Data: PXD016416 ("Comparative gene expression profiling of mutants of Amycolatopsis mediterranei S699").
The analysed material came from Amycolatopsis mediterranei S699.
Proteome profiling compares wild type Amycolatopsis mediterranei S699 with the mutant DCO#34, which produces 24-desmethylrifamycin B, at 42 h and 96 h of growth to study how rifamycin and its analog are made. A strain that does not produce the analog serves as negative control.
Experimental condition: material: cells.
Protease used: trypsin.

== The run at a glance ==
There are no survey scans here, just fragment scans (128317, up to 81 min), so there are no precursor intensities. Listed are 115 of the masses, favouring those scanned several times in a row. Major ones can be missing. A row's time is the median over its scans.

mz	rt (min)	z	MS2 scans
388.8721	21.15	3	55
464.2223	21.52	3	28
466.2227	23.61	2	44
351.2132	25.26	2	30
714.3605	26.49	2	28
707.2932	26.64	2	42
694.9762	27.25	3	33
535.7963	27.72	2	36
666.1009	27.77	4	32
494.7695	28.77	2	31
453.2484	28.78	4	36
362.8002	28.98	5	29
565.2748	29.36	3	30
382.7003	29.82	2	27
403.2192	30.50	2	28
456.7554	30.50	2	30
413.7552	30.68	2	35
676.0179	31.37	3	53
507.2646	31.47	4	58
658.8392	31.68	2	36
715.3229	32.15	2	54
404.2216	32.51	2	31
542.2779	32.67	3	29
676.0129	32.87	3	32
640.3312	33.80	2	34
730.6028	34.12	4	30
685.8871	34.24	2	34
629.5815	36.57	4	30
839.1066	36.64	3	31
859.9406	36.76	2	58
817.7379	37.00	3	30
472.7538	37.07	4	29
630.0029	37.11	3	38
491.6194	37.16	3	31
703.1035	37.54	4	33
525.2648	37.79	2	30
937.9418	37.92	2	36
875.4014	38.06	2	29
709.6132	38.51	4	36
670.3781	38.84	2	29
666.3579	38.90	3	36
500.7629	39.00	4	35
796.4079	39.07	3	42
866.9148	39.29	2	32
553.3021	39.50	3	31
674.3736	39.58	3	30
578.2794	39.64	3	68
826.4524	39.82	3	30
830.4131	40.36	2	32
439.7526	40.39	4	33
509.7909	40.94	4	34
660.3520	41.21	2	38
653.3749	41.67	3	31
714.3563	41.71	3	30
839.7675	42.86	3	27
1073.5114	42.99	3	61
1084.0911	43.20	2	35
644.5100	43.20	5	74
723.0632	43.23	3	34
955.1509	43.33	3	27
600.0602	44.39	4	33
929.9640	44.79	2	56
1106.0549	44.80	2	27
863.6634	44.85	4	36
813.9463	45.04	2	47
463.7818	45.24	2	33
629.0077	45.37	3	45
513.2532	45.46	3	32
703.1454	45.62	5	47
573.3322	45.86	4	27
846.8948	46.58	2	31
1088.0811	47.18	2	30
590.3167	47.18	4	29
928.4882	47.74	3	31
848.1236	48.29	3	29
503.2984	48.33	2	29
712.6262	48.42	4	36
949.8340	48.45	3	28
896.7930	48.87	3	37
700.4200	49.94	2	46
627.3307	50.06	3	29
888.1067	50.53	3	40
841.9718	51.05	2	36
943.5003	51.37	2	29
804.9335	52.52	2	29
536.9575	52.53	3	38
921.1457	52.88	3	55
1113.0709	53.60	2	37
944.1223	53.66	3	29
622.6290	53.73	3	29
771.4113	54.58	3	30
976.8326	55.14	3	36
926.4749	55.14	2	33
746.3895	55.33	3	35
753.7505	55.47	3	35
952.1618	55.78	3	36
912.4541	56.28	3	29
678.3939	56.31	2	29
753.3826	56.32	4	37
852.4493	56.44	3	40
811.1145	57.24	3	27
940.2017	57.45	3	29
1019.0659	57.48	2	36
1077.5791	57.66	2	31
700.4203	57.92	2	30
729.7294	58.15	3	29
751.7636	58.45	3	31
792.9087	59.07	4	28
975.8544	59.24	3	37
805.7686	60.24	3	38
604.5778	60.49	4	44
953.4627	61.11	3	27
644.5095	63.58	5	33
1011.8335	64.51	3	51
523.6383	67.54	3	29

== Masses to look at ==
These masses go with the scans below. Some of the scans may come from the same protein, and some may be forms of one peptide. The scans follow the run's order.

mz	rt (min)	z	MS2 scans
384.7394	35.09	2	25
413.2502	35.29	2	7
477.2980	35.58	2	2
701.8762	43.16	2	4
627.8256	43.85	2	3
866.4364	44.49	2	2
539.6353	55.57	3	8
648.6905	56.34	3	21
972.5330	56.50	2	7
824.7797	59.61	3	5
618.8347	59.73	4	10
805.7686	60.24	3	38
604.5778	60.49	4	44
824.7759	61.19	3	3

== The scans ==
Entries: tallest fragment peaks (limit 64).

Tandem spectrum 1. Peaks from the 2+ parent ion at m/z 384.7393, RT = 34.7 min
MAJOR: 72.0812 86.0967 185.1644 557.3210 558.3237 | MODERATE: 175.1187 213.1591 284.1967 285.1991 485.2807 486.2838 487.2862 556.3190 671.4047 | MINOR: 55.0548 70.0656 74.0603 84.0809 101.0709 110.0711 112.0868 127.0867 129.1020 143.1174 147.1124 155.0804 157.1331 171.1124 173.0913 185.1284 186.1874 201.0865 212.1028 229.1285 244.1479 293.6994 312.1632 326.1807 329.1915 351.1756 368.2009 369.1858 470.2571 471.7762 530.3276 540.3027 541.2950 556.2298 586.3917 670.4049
Sequence: VLAVGPGR, probability 90%
Protein: Co-chaperonin GroES (groES, A0A9R0U660)
Peak labels: imm(P) 70.0656 | imm(V) 72.0812 | imm(L/I) 86.0967 | imm(R-NH3) 112.0868 | int GP-CO 127.0867 | int AV-CO 143.1174 | int GP 155.0804 | int LA-CO 157.1331 | int AV 171.1124 | y1 175.1187 | int LA 185.1284 | a2 185.1644 | int GPG 212.1028 | b2 213.1591 | b3 284.1967 | y3-NH3 312.1632 | y3 329.1915 | y4-H2O 368.2009 | y4-NH3 369.1858 | y5 485.2807 | y6 556.3190

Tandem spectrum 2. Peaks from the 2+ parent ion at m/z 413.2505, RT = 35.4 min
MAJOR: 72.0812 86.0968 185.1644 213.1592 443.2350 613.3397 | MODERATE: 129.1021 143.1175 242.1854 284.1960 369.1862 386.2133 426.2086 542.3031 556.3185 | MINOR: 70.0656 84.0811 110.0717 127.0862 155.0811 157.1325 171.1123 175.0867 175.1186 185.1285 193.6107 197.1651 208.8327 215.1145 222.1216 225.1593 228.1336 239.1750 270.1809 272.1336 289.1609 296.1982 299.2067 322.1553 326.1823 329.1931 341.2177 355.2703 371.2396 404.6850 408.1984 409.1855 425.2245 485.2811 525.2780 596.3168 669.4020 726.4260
Sequence: no peptide assigned

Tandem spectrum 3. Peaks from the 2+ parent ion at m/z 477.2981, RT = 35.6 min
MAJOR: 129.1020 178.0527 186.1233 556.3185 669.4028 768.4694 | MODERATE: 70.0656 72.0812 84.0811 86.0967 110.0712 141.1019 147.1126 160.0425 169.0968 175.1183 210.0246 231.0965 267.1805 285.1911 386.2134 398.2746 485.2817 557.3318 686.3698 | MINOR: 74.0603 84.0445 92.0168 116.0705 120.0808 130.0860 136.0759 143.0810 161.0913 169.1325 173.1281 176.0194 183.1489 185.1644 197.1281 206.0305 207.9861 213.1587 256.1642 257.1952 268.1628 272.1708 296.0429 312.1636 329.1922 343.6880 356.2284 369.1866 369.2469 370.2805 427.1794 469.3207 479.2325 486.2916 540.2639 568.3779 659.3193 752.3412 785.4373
Against scan 1, the neutral mass is about 185.12 Da heavier. Recurring here: scan 1's y1, y3, y5 and y6. Shifted by that mass: scan 1's b2 to 398.2746 (b4 here).
Sequence: GKVLAVGPGR, probability 99%
Protein: Co-chaperonin GroES (groES, A0A9R0U660)
Peak labels: imm(P) 70.0656 | imm(V) 72.0812 | imm(K-NH3) 84.0811 | imm(L/I) 86.0967 | b2-NH3 169.0968 | y1 175.1183 | int VL-CO 185.1644 | b2 186.1233 | int VL 213.1587 | a3 257.1952 | b3-H2O 267.1805 | b3-NH3 268.1628 | b3 285.1911 | y3-NH3 312.1636 | y3 329.1922 | y4-NH3 369.1866 | a4 370.2805 | y4 386.2134 | b4 398.2746 | y5 485.2817 | y6 556.3185 | b6 568.3779 | y7 669.4028 | y8 768.4694

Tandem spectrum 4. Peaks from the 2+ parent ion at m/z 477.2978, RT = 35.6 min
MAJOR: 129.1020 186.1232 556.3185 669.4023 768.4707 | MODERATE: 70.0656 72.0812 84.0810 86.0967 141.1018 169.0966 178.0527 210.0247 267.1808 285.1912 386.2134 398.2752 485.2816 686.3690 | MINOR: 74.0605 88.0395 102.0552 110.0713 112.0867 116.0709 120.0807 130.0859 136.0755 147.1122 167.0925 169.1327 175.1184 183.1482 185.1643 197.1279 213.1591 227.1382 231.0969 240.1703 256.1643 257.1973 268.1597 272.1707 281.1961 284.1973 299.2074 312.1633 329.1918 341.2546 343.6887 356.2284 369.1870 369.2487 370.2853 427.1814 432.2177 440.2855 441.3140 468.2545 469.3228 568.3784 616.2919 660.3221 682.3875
Same precursor as scan 3 and at about the same time. Shared peaks include scan 3's b6, y1, y3, y4, y5, y6, y7 and y8.
Sequence: GKVLAVGPGR, probability 99%
Protein: Co-chaperonin GroES (groES, A0A9R0U660)
Peak labels: imm(P) 70.0656 | imm(V) 72.0812 | imm(K-NH3) 84.0810 | imm(L/I) 86.0967 | imm(R-NH3) 112.0867 | b2-NH3 169.0966 | y1 175.1184 | int VL-CO 185.1643 | b2 186.1232 | int VL 213.1591 | a3 257.1973 | b3-H2O 267.1808 | int VLA 284.1973 | b3 285.1912 | y3-NH3 312.1633 | y3 329.1918 | int KVL 341.2546 | y4-NH3 369.1870 | y4 386.2134 | b4 398.2752 | y5-NH3 468.2545 | y5 485.2816 | y6 556.3185 | b6 568.3784 | y7 669.4023 | y8 768.4707

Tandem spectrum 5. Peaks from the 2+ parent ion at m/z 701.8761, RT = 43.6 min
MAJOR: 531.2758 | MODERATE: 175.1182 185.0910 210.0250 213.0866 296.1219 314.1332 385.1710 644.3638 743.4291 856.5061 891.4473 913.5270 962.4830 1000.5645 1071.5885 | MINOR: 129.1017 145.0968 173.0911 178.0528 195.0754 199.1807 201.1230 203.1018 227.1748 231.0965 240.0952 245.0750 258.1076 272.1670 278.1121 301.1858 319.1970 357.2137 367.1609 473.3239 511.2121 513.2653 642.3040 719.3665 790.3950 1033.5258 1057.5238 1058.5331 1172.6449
Sequence: ETTASGLVIPDTAK, probability 99%
Protein: Co-chaperonin GroES (groES, A0A9R0U660)
Peak labels: y1-H2O 129.1017 | int TA-CO 145.0968 | int TA 173.0911 | y2-NH3 201.1230 | a2 203.1018 | b2-H2O 213.0866 | b2 231.0965 | y3-H2O 301.1858 | b3-H2O 314.1332 | y3 319.1970 | int SGLV 357.2137 | b4-H2O 385.1710 | y5-H2O 513.2653 | y5 531.2758 | b7-H2O 642.3040 | y6 644.3638 | y7 743.4291 | y8 856.5061 | y9 913.5270 | y10 1000.5645 | y11 1071.5885 | y12 1172.6449

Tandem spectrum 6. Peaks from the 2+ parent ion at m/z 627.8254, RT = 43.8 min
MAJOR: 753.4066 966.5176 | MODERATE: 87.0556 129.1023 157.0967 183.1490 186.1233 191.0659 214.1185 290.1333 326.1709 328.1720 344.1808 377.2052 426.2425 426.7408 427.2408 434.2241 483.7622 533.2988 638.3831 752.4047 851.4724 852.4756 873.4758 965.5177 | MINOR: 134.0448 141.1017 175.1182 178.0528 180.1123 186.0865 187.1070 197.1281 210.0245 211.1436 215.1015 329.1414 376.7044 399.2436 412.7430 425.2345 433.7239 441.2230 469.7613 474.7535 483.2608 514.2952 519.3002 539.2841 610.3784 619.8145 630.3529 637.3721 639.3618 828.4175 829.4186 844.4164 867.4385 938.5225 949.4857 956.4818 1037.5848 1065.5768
Sequence: GNRVPLDVNVGD, probability 99%
Protein: Co-chaperonin GroES (groES, A0A9R0U660)
Peak labels: imm(N) 87.0556 | y1 134.0448 | y2 191.0659 | y3 290.1333 | int PLD 326.1709 | b3 328.1720 | b7²⁺ 376.7044 | a4 399.2436 | b8²⁺ 426.2425 | b4 427.2408 | b9-NH3²⁺ 474.7535 | b9²⁺ 483.2608 | int PLDVN 539.2841 | b6 637.3721 | b7 752.4047 | y8 828.4175 | b8 851.4724 | b9 965.5177 | y10-H2O 1065.5768

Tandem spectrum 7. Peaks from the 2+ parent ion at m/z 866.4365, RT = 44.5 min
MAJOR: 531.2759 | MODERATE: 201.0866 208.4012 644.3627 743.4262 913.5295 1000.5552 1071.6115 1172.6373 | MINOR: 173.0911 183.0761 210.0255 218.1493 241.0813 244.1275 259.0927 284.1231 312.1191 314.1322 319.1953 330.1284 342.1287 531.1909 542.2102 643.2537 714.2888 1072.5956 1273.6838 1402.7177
Against scan 5, the neutral mass is about 329.12 Da heavier. Recurring here: that scan's y3, y5, y6, y7, y9, y10, y11 and y12.
Sequence: EAEETTASGLVIPDTAK, probability 99%
Protein: Co-chaperonin GroES (groES, A0A9R0U660)
Peak labels: a2 173.0911 | b2-H2O 183.0761 | b2 201.0866 | y2 218.1493 | int EE-H2O 241.0813 | int EE 259.0927 | b3-H2O 312.1191 | int PDT 314.1322 | y3 319.1953 | b3 330.1284 | y5 531.2759 | b5-H2O 542.2102 | b6-H2O 643.2537 | y6 644.3627 | b7-H2O 714.2888 | y7 743.4262 | y9 913.5295 | y10 1000.5552 | y11 1071.6115 | y12 1172.6373 | y13 1273.6838 | y14 1402.7177

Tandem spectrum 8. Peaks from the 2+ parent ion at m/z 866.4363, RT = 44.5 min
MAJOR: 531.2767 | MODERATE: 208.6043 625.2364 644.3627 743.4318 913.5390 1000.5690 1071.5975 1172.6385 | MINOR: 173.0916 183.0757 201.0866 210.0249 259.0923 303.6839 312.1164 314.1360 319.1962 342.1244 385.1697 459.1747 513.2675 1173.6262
The same precursor as scan 7 and at about the same time. Recurring here: that scan's y3, y5, y6, y7, y9, y10, y11 and y12.
Sequence: EAEETTASGLVIPDTAK, probability 99%
Protein: Co-chaperonin GroES (groES, A0A9R0U660)
Peak labels: a2 173.0916 | b2-H2O 183.0757 | b2 201.0866 | int EE 259.0923 | b3-H2O 312.1164 | int PDT 314.1360 | y3 319.1962 | int PDTA 385.1697 | b4 459.1747 | y5-H2O 513.2675 | y5 531.2767 | y6 644.3627 | y7 743.4318 | y9 913.5390 | y10 1000.5690 | y11 1071.5975 | y12 1172.6385

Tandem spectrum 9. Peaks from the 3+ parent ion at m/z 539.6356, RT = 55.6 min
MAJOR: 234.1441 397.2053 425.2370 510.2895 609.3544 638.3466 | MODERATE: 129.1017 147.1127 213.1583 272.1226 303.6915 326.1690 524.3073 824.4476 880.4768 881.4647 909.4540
Sequence: VPLDVNVGDVVIYSK, probability 98%
Protein: Co-chaperonin GroES (groES, A0A9R0U660)
Peak labels: y1-H2O 129.1017 | y1 147.1127 | int VI 213.1583 | y2 234.1441 | int VGD 272.1226 | int PLD 326.1690 | y3 397.2053 | b4 425.2370 | y4 510.2895 | b5 524.3073 | y5 609.3544 | b6 638.3466 | y8 880.4768 | a9 881.4647 | b9 909.4540

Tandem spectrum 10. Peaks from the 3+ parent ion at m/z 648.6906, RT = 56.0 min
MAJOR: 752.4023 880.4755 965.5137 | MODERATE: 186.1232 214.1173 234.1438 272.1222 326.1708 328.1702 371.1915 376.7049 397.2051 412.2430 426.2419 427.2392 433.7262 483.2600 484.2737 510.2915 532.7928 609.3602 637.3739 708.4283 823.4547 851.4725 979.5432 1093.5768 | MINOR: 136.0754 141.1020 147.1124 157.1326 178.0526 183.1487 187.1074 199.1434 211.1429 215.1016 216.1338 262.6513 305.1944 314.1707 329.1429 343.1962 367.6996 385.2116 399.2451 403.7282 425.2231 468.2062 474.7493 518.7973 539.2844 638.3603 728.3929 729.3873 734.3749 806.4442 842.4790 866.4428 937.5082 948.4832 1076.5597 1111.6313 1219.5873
Compared with scan 9, the neutral mass is about 327.17 Da heavier. Shared peaks include scan 9's y1, y2, y3, y4, y5 and y8. Shifted by that mass: scan 9's b4 to 752.4023 (b7 here), b5 to 851.4725 (b8 here), b6 to 965.5137 (b9 here).
Sequence: GNRVPLDVNVGDVVIYSK, probability 99%
Protein: Co-chaperonin GroES (groES, A0A9R0U660)
Peak labels: imm(Y) 136.0754 | y1 147.1124 | int PL-CO 183.1487 | int VN-CO 186.1232 | int DV-CO 187.1074 | int VV 199.1434 | int PL 211.1429 | int VN 214.1173 | int DV 215.1016 | y2-H2O 216.1338 | y2 234.1438 | b5²⁺ 262.6513 | int VGD 272.1222 | int DVV 314.1707 | int PLD 326.1708 | b3 328.1702 | int DVN 329.1429 | b7-H2O²⁺ 367.6996 | int VGDV 371.1915 | b7²⁺ 376.7049 | y3 397.2051 | a4 399.2451 | b8²⁺ 426.2419 | b4 427.2392 | b9-NH3²⁺ 474.7493 | b9²⁺ 483.2600 | y4 510.2915 | b10²⁺ 532.7928 | int PLDVN 539.2844 | y5 609.3602 | b6 637.3739 | y6 708.4283 | b7 752.4023 | y7 823.4547 | b8 851.4725 | y8 880.4755 | b9-NH3 948.4832 | b9 965.5137 | y9 979.5432 | y10-NH3 1076.5597 | y10 1093.5768

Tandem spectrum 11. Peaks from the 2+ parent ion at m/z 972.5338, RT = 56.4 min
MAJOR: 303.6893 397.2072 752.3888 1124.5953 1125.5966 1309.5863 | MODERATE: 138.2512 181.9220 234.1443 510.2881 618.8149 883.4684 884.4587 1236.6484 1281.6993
Same neutral mass as scan 10, at another charge and at about the same time. The peaks in common include scan 10's y2, y3 and y4.
Sequence: GNRVPLDVNVGDVVIYSK, probability 60%
Protein: Co-chaperonin GroES (groES, A0A9R0U660), if the peptide is right
Peak labels: y2 234.1443 | y3 397.2072 | y4 510.2881 | b12²⁺ 618.8149 | b12 1236.6484

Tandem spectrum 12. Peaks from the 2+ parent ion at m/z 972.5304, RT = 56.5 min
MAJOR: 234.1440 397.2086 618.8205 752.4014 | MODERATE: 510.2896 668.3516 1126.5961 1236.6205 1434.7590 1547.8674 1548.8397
Same neutral mass as scan 10, at another charge and at about the same time. The peaks in common include that scan's b7, y2, y3 and y4.
Sequence: GNRVPLDVNVGDVVIYSK, probability 90%
Protein: Co-chaperonin GroES (groES, A0A9R0U660)
Peak labels: y2 234.1440 | y3 397.2086 | y4 510.2896 | b12²⁺ 618.8205 | b13²⁺ 668.3516 | b7 752.4014 | b12 1236.6205 | b14 1434.7590 | b15 1547.8674

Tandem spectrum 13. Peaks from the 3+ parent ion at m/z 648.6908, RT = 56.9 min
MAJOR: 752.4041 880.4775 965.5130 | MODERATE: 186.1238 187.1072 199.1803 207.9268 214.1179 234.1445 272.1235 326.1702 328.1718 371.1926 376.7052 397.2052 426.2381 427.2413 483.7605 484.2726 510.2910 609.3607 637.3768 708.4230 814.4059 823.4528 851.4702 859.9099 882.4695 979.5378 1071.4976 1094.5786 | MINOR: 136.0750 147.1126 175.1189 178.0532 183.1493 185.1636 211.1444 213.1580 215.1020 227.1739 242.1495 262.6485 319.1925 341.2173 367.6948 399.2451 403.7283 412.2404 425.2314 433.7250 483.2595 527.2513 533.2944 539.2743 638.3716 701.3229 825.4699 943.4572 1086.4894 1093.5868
Same precursor as scan 10. Shared peaks include that scan's y3, y4, y5, y6, y7, y8, y9 and y10.
Sequence: GNRVPLDVNVGDVVIYSK, probability 99%
Protein: Co-chaperonin GroES (groES, A0A9R0U660)
Peak labels: imm(Y) 136.0750 | y1 147.1126 | int PL-CO 183.1493 | int VI-CO 185.1636 | int VN-CO 186.1238 | int DV-CO 187.1072 | int PL 211.1444 | int VI 213.1580 | int VN 214.1179 | int DV 215.1020 | y2 234.1445 | b5²⁺ 262.6485 | int VGD 272.1235 | b6²⁺ 319.1925 | int PLD 326.1702 | b3 328.1718 | int VGDV 371.1926 | b7²⁺ 376.7052 | y3 397.2052 | a4 399.2451 | b8²⁺ 426.2381 | b4 427.2413 | b9²⁺ 483.2595 | y4 510.2910 | y5 609.3607 | b6 637.3768 | y6 708.4230 | b7 752.4041 | y7 823.4528 | b8 851.4702 | y8 880.4775 | b9 965.5130 | y9 979.5378 | y10 1093.5868

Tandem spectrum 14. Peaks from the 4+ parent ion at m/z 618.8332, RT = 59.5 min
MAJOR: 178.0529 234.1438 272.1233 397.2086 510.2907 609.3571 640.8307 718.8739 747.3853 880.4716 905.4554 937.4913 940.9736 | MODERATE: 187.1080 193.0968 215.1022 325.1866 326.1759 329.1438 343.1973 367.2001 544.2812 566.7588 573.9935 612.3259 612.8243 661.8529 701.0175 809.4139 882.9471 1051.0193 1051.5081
Sequence: IDDKGNRVPLDVNVGD(cam)VVIYSK, probability 25% or (cam)-IDDKGNRVPLDVNVGDVVIYSK, probability 5%
Protein: Co-chaperonin GroES (groES, A0A9R0U660), if the peptide is right
Peak labels, assuming the first: int DV-CO 187.1080 | int DV 215.1022 | y2 234.1438 | int D(cam)V 272.1233 | int DVN 329.1438 | y3 397.2086 | y4 510.2907 | y5 609.3571 | b11²⁺ 612.3259 | b11²⁺+i 612.8243 | b12²⁺ 661.8529 | b13²⁺ 718.8739 | y7 880.4716 | b16²⁺ 882.9471 | y8 937.4913

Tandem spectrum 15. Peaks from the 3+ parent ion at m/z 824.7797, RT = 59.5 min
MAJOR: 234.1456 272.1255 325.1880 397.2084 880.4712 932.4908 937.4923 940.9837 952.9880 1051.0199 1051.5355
Sequence: (cam)-IDDKGNRVPLDVNVGDVVIYSK, probability 15% or IDDKGNRVPLDVNVGD(cam)VVIYSK, probability 10% or IDDKGNRVPLD(cam)VNVGDVVIYSK, probability 5%
Protein: Co-chaperonin GroES (groES, A0A9R0U660), if the peptide is right
Peak labels, assuming the first: y2 234.1456 | int VGD 272.1255 | y3 397.2084 | y8 880.4712 | b17²⁺ 932.4908 | b8-H2O 937.4923

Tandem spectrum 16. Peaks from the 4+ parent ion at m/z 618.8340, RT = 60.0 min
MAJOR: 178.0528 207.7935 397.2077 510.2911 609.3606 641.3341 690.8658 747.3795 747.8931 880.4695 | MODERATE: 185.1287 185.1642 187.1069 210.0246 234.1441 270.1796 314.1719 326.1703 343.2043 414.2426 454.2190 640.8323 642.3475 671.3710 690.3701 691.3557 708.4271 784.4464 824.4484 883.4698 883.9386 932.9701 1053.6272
Sequence: (cam)-IDDKGNRVPLDVNVGDVVIYSK, probability 20% or ID(cam)DKGNRVPLDVNVGDVVIYSK, probability 5% or IDD(cam)KGNRVPLDVNVGDVVIYSK, probability 5% or IDDKGNRVPLD(cam)VNVGDVVIYSK, probability 5%
Protein: Co-chaperonin GroES (groES, A0A9R0U660), if the peptide is right
Peak labels, assuming the first: y2 234.1441 | int DVV 314.1719 | int PLD 326.1703 | y3 397.2077 | y4 510.2911 | y5 609.3606 | b11²⁺ 640.8323 | b12²⁺ 690.3701 | b12²⁺+i 690.8658 | y6 708.4271 | y8 880.4695

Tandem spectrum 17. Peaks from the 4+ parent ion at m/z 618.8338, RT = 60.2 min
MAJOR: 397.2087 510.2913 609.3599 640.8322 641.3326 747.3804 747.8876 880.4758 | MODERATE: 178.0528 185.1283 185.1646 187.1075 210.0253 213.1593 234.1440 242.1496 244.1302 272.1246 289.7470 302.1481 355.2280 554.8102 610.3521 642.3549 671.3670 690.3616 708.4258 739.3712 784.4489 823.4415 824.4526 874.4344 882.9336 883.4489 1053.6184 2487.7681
Sequence: IDDKGNRVPLD(cam)VNVGDVVIYSK, probability 45% or (cam)-IDDKGNRVPLDVNVGDVVIYSK, probability 15% or ID(cam)DKGNRVPLDVNVGDVVIYSK, probability 5% or IDD(cam)KGNRVPLDVNVGDVVIYSK, probability 5%
Protein: Co-chaperonin GroES (groES, A0A9R0U660), if the peptide is right
Peak labels, assuming the first: int VI-CO 185.1646 | int VI 213.1593 | y2 234.1440 | int DK 244.1302 | int D(cam)V 272.1246 | y3 397.2087 | y4 510.2913 | b10²⁺ 554.8102 | y5 609.3599 | b11²⁺ 640.8322 | b11²⁺+i 641.3326 | b12²⁺ 690.3616 | y6 708.4258 | b13²⁺ 747.3804 | b13²⁺+i 747.8876 | y7 823.4415 | b16-NH3²⁺ 874.4344 | y8 880.4758 | b16²⁺ 882.9336

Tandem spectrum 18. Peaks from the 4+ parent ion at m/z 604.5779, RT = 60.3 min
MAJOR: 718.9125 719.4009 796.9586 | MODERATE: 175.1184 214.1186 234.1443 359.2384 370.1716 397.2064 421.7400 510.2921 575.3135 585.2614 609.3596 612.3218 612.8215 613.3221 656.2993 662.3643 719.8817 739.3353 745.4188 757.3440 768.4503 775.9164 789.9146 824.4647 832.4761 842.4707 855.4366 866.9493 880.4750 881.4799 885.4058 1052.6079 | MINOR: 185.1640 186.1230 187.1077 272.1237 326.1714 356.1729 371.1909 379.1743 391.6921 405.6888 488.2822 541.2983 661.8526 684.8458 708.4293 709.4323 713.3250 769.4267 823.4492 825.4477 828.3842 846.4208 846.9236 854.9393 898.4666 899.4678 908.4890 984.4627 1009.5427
Compared with scan 13, this peptide measures about 471.23 Da heavier. Recurring here: that scan's y2, y3, y4, y5, y6, y7 and y8. Moved by the same mass, divided by the ion's charge: that scan's b4 to 898.4666 (b8 here), b7²⁺ to 612.3218 (b11²⁺ here), b8²⁺ to 661.8526 (b12²⁺ here).
Sequence: IDDKGNRVPLDVNVGDVVIYSK, probability 90%
Protein: Co-chaperonin GroES (groES, A0A9R0U660)
Peak labels: y2 234.1443 | b7-NH3²⁺ 391.6921 | y3 397.2064 | y4 510.2921 | y5 609.3596 | b11²⁺ 612.3218 | b12²⁺ 661.8526 | y6 708.4293 | y7 823.4492 | y8 880.4750 | b8 898.4666

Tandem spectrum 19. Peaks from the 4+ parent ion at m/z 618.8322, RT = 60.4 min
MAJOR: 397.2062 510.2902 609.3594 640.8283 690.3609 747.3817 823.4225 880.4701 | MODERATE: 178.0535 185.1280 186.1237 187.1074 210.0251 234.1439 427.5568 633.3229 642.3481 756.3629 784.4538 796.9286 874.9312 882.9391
Sequence: (cam)-IDDKGNRVPLDVNVGDVVIYSK, probability 10% or ID(cam)DKGNRVPLDVNVGDVVIYSK, probability 10% or IDD(cam)KGNRVPLDVNVGDVVIYSK, probability 10% or IDDKGNRVPLD(cam)VNVGDVVIYSK, probability 5%
Protein: Co-chaperonin GroES (groES, A0A9R0U660), if the peptide is right
Peak labels, assuming the first: int KG 186.1237 | y2 234.1439 | y3 397.2062 | b11³⁺ 427.5568 | y4 510.2902 | y5 609.3594 | b11²⁺ 640.8283 | b12²⁺ 690.3609 | b13²⁺ 747.3817 | b14²⁺ 796.9286 | y8 880.4701 | b16²⁺ 882.9391

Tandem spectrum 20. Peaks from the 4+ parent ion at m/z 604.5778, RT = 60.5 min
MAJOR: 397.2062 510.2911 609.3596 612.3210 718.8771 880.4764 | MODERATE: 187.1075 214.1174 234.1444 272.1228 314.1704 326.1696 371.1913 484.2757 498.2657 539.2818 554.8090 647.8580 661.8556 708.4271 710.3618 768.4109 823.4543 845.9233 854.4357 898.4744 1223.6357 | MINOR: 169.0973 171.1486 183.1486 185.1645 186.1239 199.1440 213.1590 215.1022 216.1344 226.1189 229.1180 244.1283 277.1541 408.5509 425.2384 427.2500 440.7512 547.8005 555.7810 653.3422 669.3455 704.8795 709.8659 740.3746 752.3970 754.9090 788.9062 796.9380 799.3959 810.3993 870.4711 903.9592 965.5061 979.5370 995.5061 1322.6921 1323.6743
The same precursor as scan 18 and at about the same time. Recurring here: that scan's b12²⁺, y2, y3, y4, y5, y6, y7 and y8.
Sequence: IDDKGNRVPLDVNVGDVVIYSK, probability 99%
Protein: Co-chaperonin GroES (groES, A0A9R0U660)
Peak labels: int VV-CO 171.1486 | int VI-CO 185.1645 | int KG 186.1239 | int DV-CO 187.1075 | int VV 199.1440 | int VI 213.1590 | int VN 214.1174 | int DV 215.1022 | y2-H2O 216.1344 | b2 229.1180 | y2 234.1444 | int DK 244.1283 | int VGD 272.1228 | int IY 277.1541 | int DVV 314.1704 | int PLD 326.1696 | int VGDV 371.1913 | y3 397.2062 | b11³⁺ 408.5509 | int VPLD 425.2384 | b9²⁺ 498.2657 | y4 510.2911 | int PLDVN 539.2818 | b10²⁺ 554.8090 | y5 609.3596 | b11²⁺ 612.3210 | b12-NH3²⁺ 653.3422 | b12²⁺ 661.8556 | y6 708.4271 | b13-H2O²⁺ 709.8659 | b13-NH3²⁺ 710.3618 | b13²⁺ 718.8771 | b14²⁺ 768.4109 | y7 823.4543 | b16-NH3²⁺ 845.9233 | b16²⁺ 854.4357 | y8 880.4764 | b8 898.4744 | y9 979.5370 | b11 1223.6357 | b12 1322.6921

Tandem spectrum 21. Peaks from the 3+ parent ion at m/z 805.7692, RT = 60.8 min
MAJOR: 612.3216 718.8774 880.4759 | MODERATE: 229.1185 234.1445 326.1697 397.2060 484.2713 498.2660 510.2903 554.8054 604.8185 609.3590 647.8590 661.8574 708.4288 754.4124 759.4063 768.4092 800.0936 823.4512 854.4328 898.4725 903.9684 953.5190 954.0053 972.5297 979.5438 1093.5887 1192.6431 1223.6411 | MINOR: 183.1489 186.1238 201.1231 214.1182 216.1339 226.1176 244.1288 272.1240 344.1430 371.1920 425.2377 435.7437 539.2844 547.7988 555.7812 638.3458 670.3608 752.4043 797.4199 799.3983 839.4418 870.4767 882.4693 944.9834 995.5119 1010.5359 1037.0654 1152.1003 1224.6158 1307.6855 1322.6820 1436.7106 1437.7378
The same neutral mass as scan 18, at another charge. Recurring here: scan 18's b12²⁺, y2, y3, y4, y5, y6, y7 and y8.
Sequence: IDDKGNRVPLDVNVGDVVIYSK, probability 99%
Protein: Co-chaperonin GroES (groES, A0A9R0U660)
Peak labels: int KG 186.1238 | a2 201.1231 | int VN 214.1182 | y2-H2O 216.1339 | b2 229.1185 | y2 234.1445 | int DK 244.1288 | int VGD 272.1240 | int PLD 326.1697 | b3 344.1430 | int VGDV 371.1920 | y3 397.2060 | int VPLD 425.2377 | b9²⁺ 498.2660 | y4 510.2903 | int PLDVN 539.2844 | b10²⁺ 554.8054 | y5 609.3590 | b11²⁺ 612.3216 | int PLDVNV 638.3458 | b12²⁺ 661.8574 | y6 708.4288 | b13²⁺ 718.8774 | y14²⁺ 759.4063 | b14²⁺ 768.4092 | b7 799.3983 | parent-NH3³⁺ 800.0936 | y7 823.4512 | b16²⁺ 854.4328 | a8 870.4767 | y8 880.4759 | b8 898.4725 | b17²⁺ 903.9684 | b18-NH3²⁺ 944.9834 | y18²⁺ 972.5297 | y9 979.5438 | b9 995.5119 | y10 1093.5887 | y11 1192.6431 | b11 1223.6411 | y12 1307.6855

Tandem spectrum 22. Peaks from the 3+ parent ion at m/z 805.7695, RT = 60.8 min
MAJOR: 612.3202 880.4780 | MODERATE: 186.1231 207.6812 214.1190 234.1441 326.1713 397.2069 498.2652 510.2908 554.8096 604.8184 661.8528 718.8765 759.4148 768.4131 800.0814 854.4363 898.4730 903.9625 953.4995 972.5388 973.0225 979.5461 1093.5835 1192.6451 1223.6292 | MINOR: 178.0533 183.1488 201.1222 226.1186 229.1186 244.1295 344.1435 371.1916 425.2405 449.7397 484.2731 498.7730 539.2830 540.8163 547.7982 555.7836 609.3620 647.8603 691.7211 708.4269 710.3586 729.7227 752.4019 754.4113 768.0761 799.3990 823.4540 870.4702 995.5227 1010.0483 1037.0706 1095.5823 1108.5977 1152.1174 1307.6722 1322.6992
Same precursor as scan 21 and at about the same time. Recurring here: that scan's y7, y8, y9, y10, y11, y12, y14²⁺ and y18²⁺.
Sequence: IDDKGNRVPLDVNVGDVVIYSK, probability 99%
Protein: Co-chaperonin GroES (groES, A0A9R0U660)
Peak labels: int KG 186.1231 | a2 201.1222 | int VN 214.1190 | b2 229.1186 | y2 234.1441 | int DK 244.1295 | int PLD 326.1713 | b3 344.1435 | int VGDV 371.1916 | y3 397.2069 | int VPLD 425.2405 | b8²⁺ 449.7397 | b9²⁺ 498.2652 | y4 510.2908 | int PLDVN 539.2830 | b10²⁺ 554.8096 | y5 609.3620 | b11²⁺ 612.3202 | b12²⁺ 661.8528 | y6 708.4269 | b13-NH3²⁺ 710.3586 | b13²⁺ 718.8765 | y14²⁺ 759.4148 | b14²⁺ 768.4131 | b7 799.3990 | parent-NH3³⁺ 800.0814 | y7 823.4540 | b16²⁺ 854.4363 | y8 880.4780 | b8 898.4730 | b17²⁺ 903.9625 | b18²⁺ 953.4995 | y18²⁺ 972.5388 | y9 979.5461 | b9 995.5227 | b19²⁺ 1010.0483 | y10 1093.5835 | b10 1108.5977 | y11 1192.6451 | b11 1223.6292 | y12 1307.6722 | b12 1322.6992

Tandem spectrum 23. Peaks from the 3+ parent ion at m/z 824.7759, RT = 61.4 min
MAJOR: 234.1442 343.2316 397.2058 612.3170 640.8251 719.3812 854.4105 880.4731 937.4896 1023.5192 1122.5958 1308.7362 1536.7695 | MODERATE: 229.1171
Sequence: IDDKGNRVPLDVNVGD(cam)VVIYSK, probability 25% or IDDKGNRVPLD(cam)VNVGDVVIYSK, probability 5% or IDD(cam)KGNRVPLDVNVGDVVIYSK, probability 5%
Protein: Co-chaperonin GroES (groES, A0A9R0U660), if the peptide is right
Peak labels, assuming the first: b2 229.1171 | y2 234.1442 | y3 397.2058 | b11²⁺ 612.3170 | y7 880.4731 | y8 937.4896 | y20²⁺ 1122.5958

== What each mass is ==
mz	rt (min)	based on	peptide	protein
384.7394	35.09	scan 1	VLAVGPGR	groES
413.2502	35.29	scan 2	unlabelled	-
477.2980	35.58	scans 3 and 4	GKVLAVGPGR	groES
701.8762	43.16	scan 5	ETTASGLVIPDTAK	groES
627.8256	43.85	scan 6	GNRVPLDVNVGD	groES
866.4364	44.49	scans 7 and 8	EAEETTASGLVIPDTAK	groES
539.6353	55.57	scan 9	VPLDVNVGDVVIYSK	groES
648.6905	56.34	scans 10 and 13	GNRVPLDVNVGDVVIYSK	groES
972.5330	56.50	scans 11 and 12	GNRVPLDVNVGDVVIYSK	groES
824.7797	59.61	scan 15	(cam)-IDDKGNRVPLDVNVGDVVIYSK (only a guess)	groES, if the peptide is right
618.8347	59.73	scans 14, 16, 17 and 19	IDDKGNRVPLD(cam)VNVGDVVIYSK (only a guess)	groES, if the peptide is right
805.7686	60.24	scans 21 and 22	IDDKGNRVPLDVNVGDVVIYSK	groES
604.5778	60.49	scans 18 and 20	IDDKGNRVPLDVNVGDVVIYSK	groES
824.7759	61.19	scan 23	IDDKGNRVPLDVNVGD(cam)VVIYSK (only a guess)	groES, if the peptide is right

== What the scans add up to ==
- Scans 1, 3, 4, 5, 6, 7, 8, 9, 10, 12, 13, 18, 20, 21 and 22: 8 peptides of Co-chaperonin GroES (groES, A0A9R0U660). These scans cover residues 18-34 and 40-71 of its 97 residues. Scans 11, 14, 15, 16, 17, 19 and 23 may belong here too.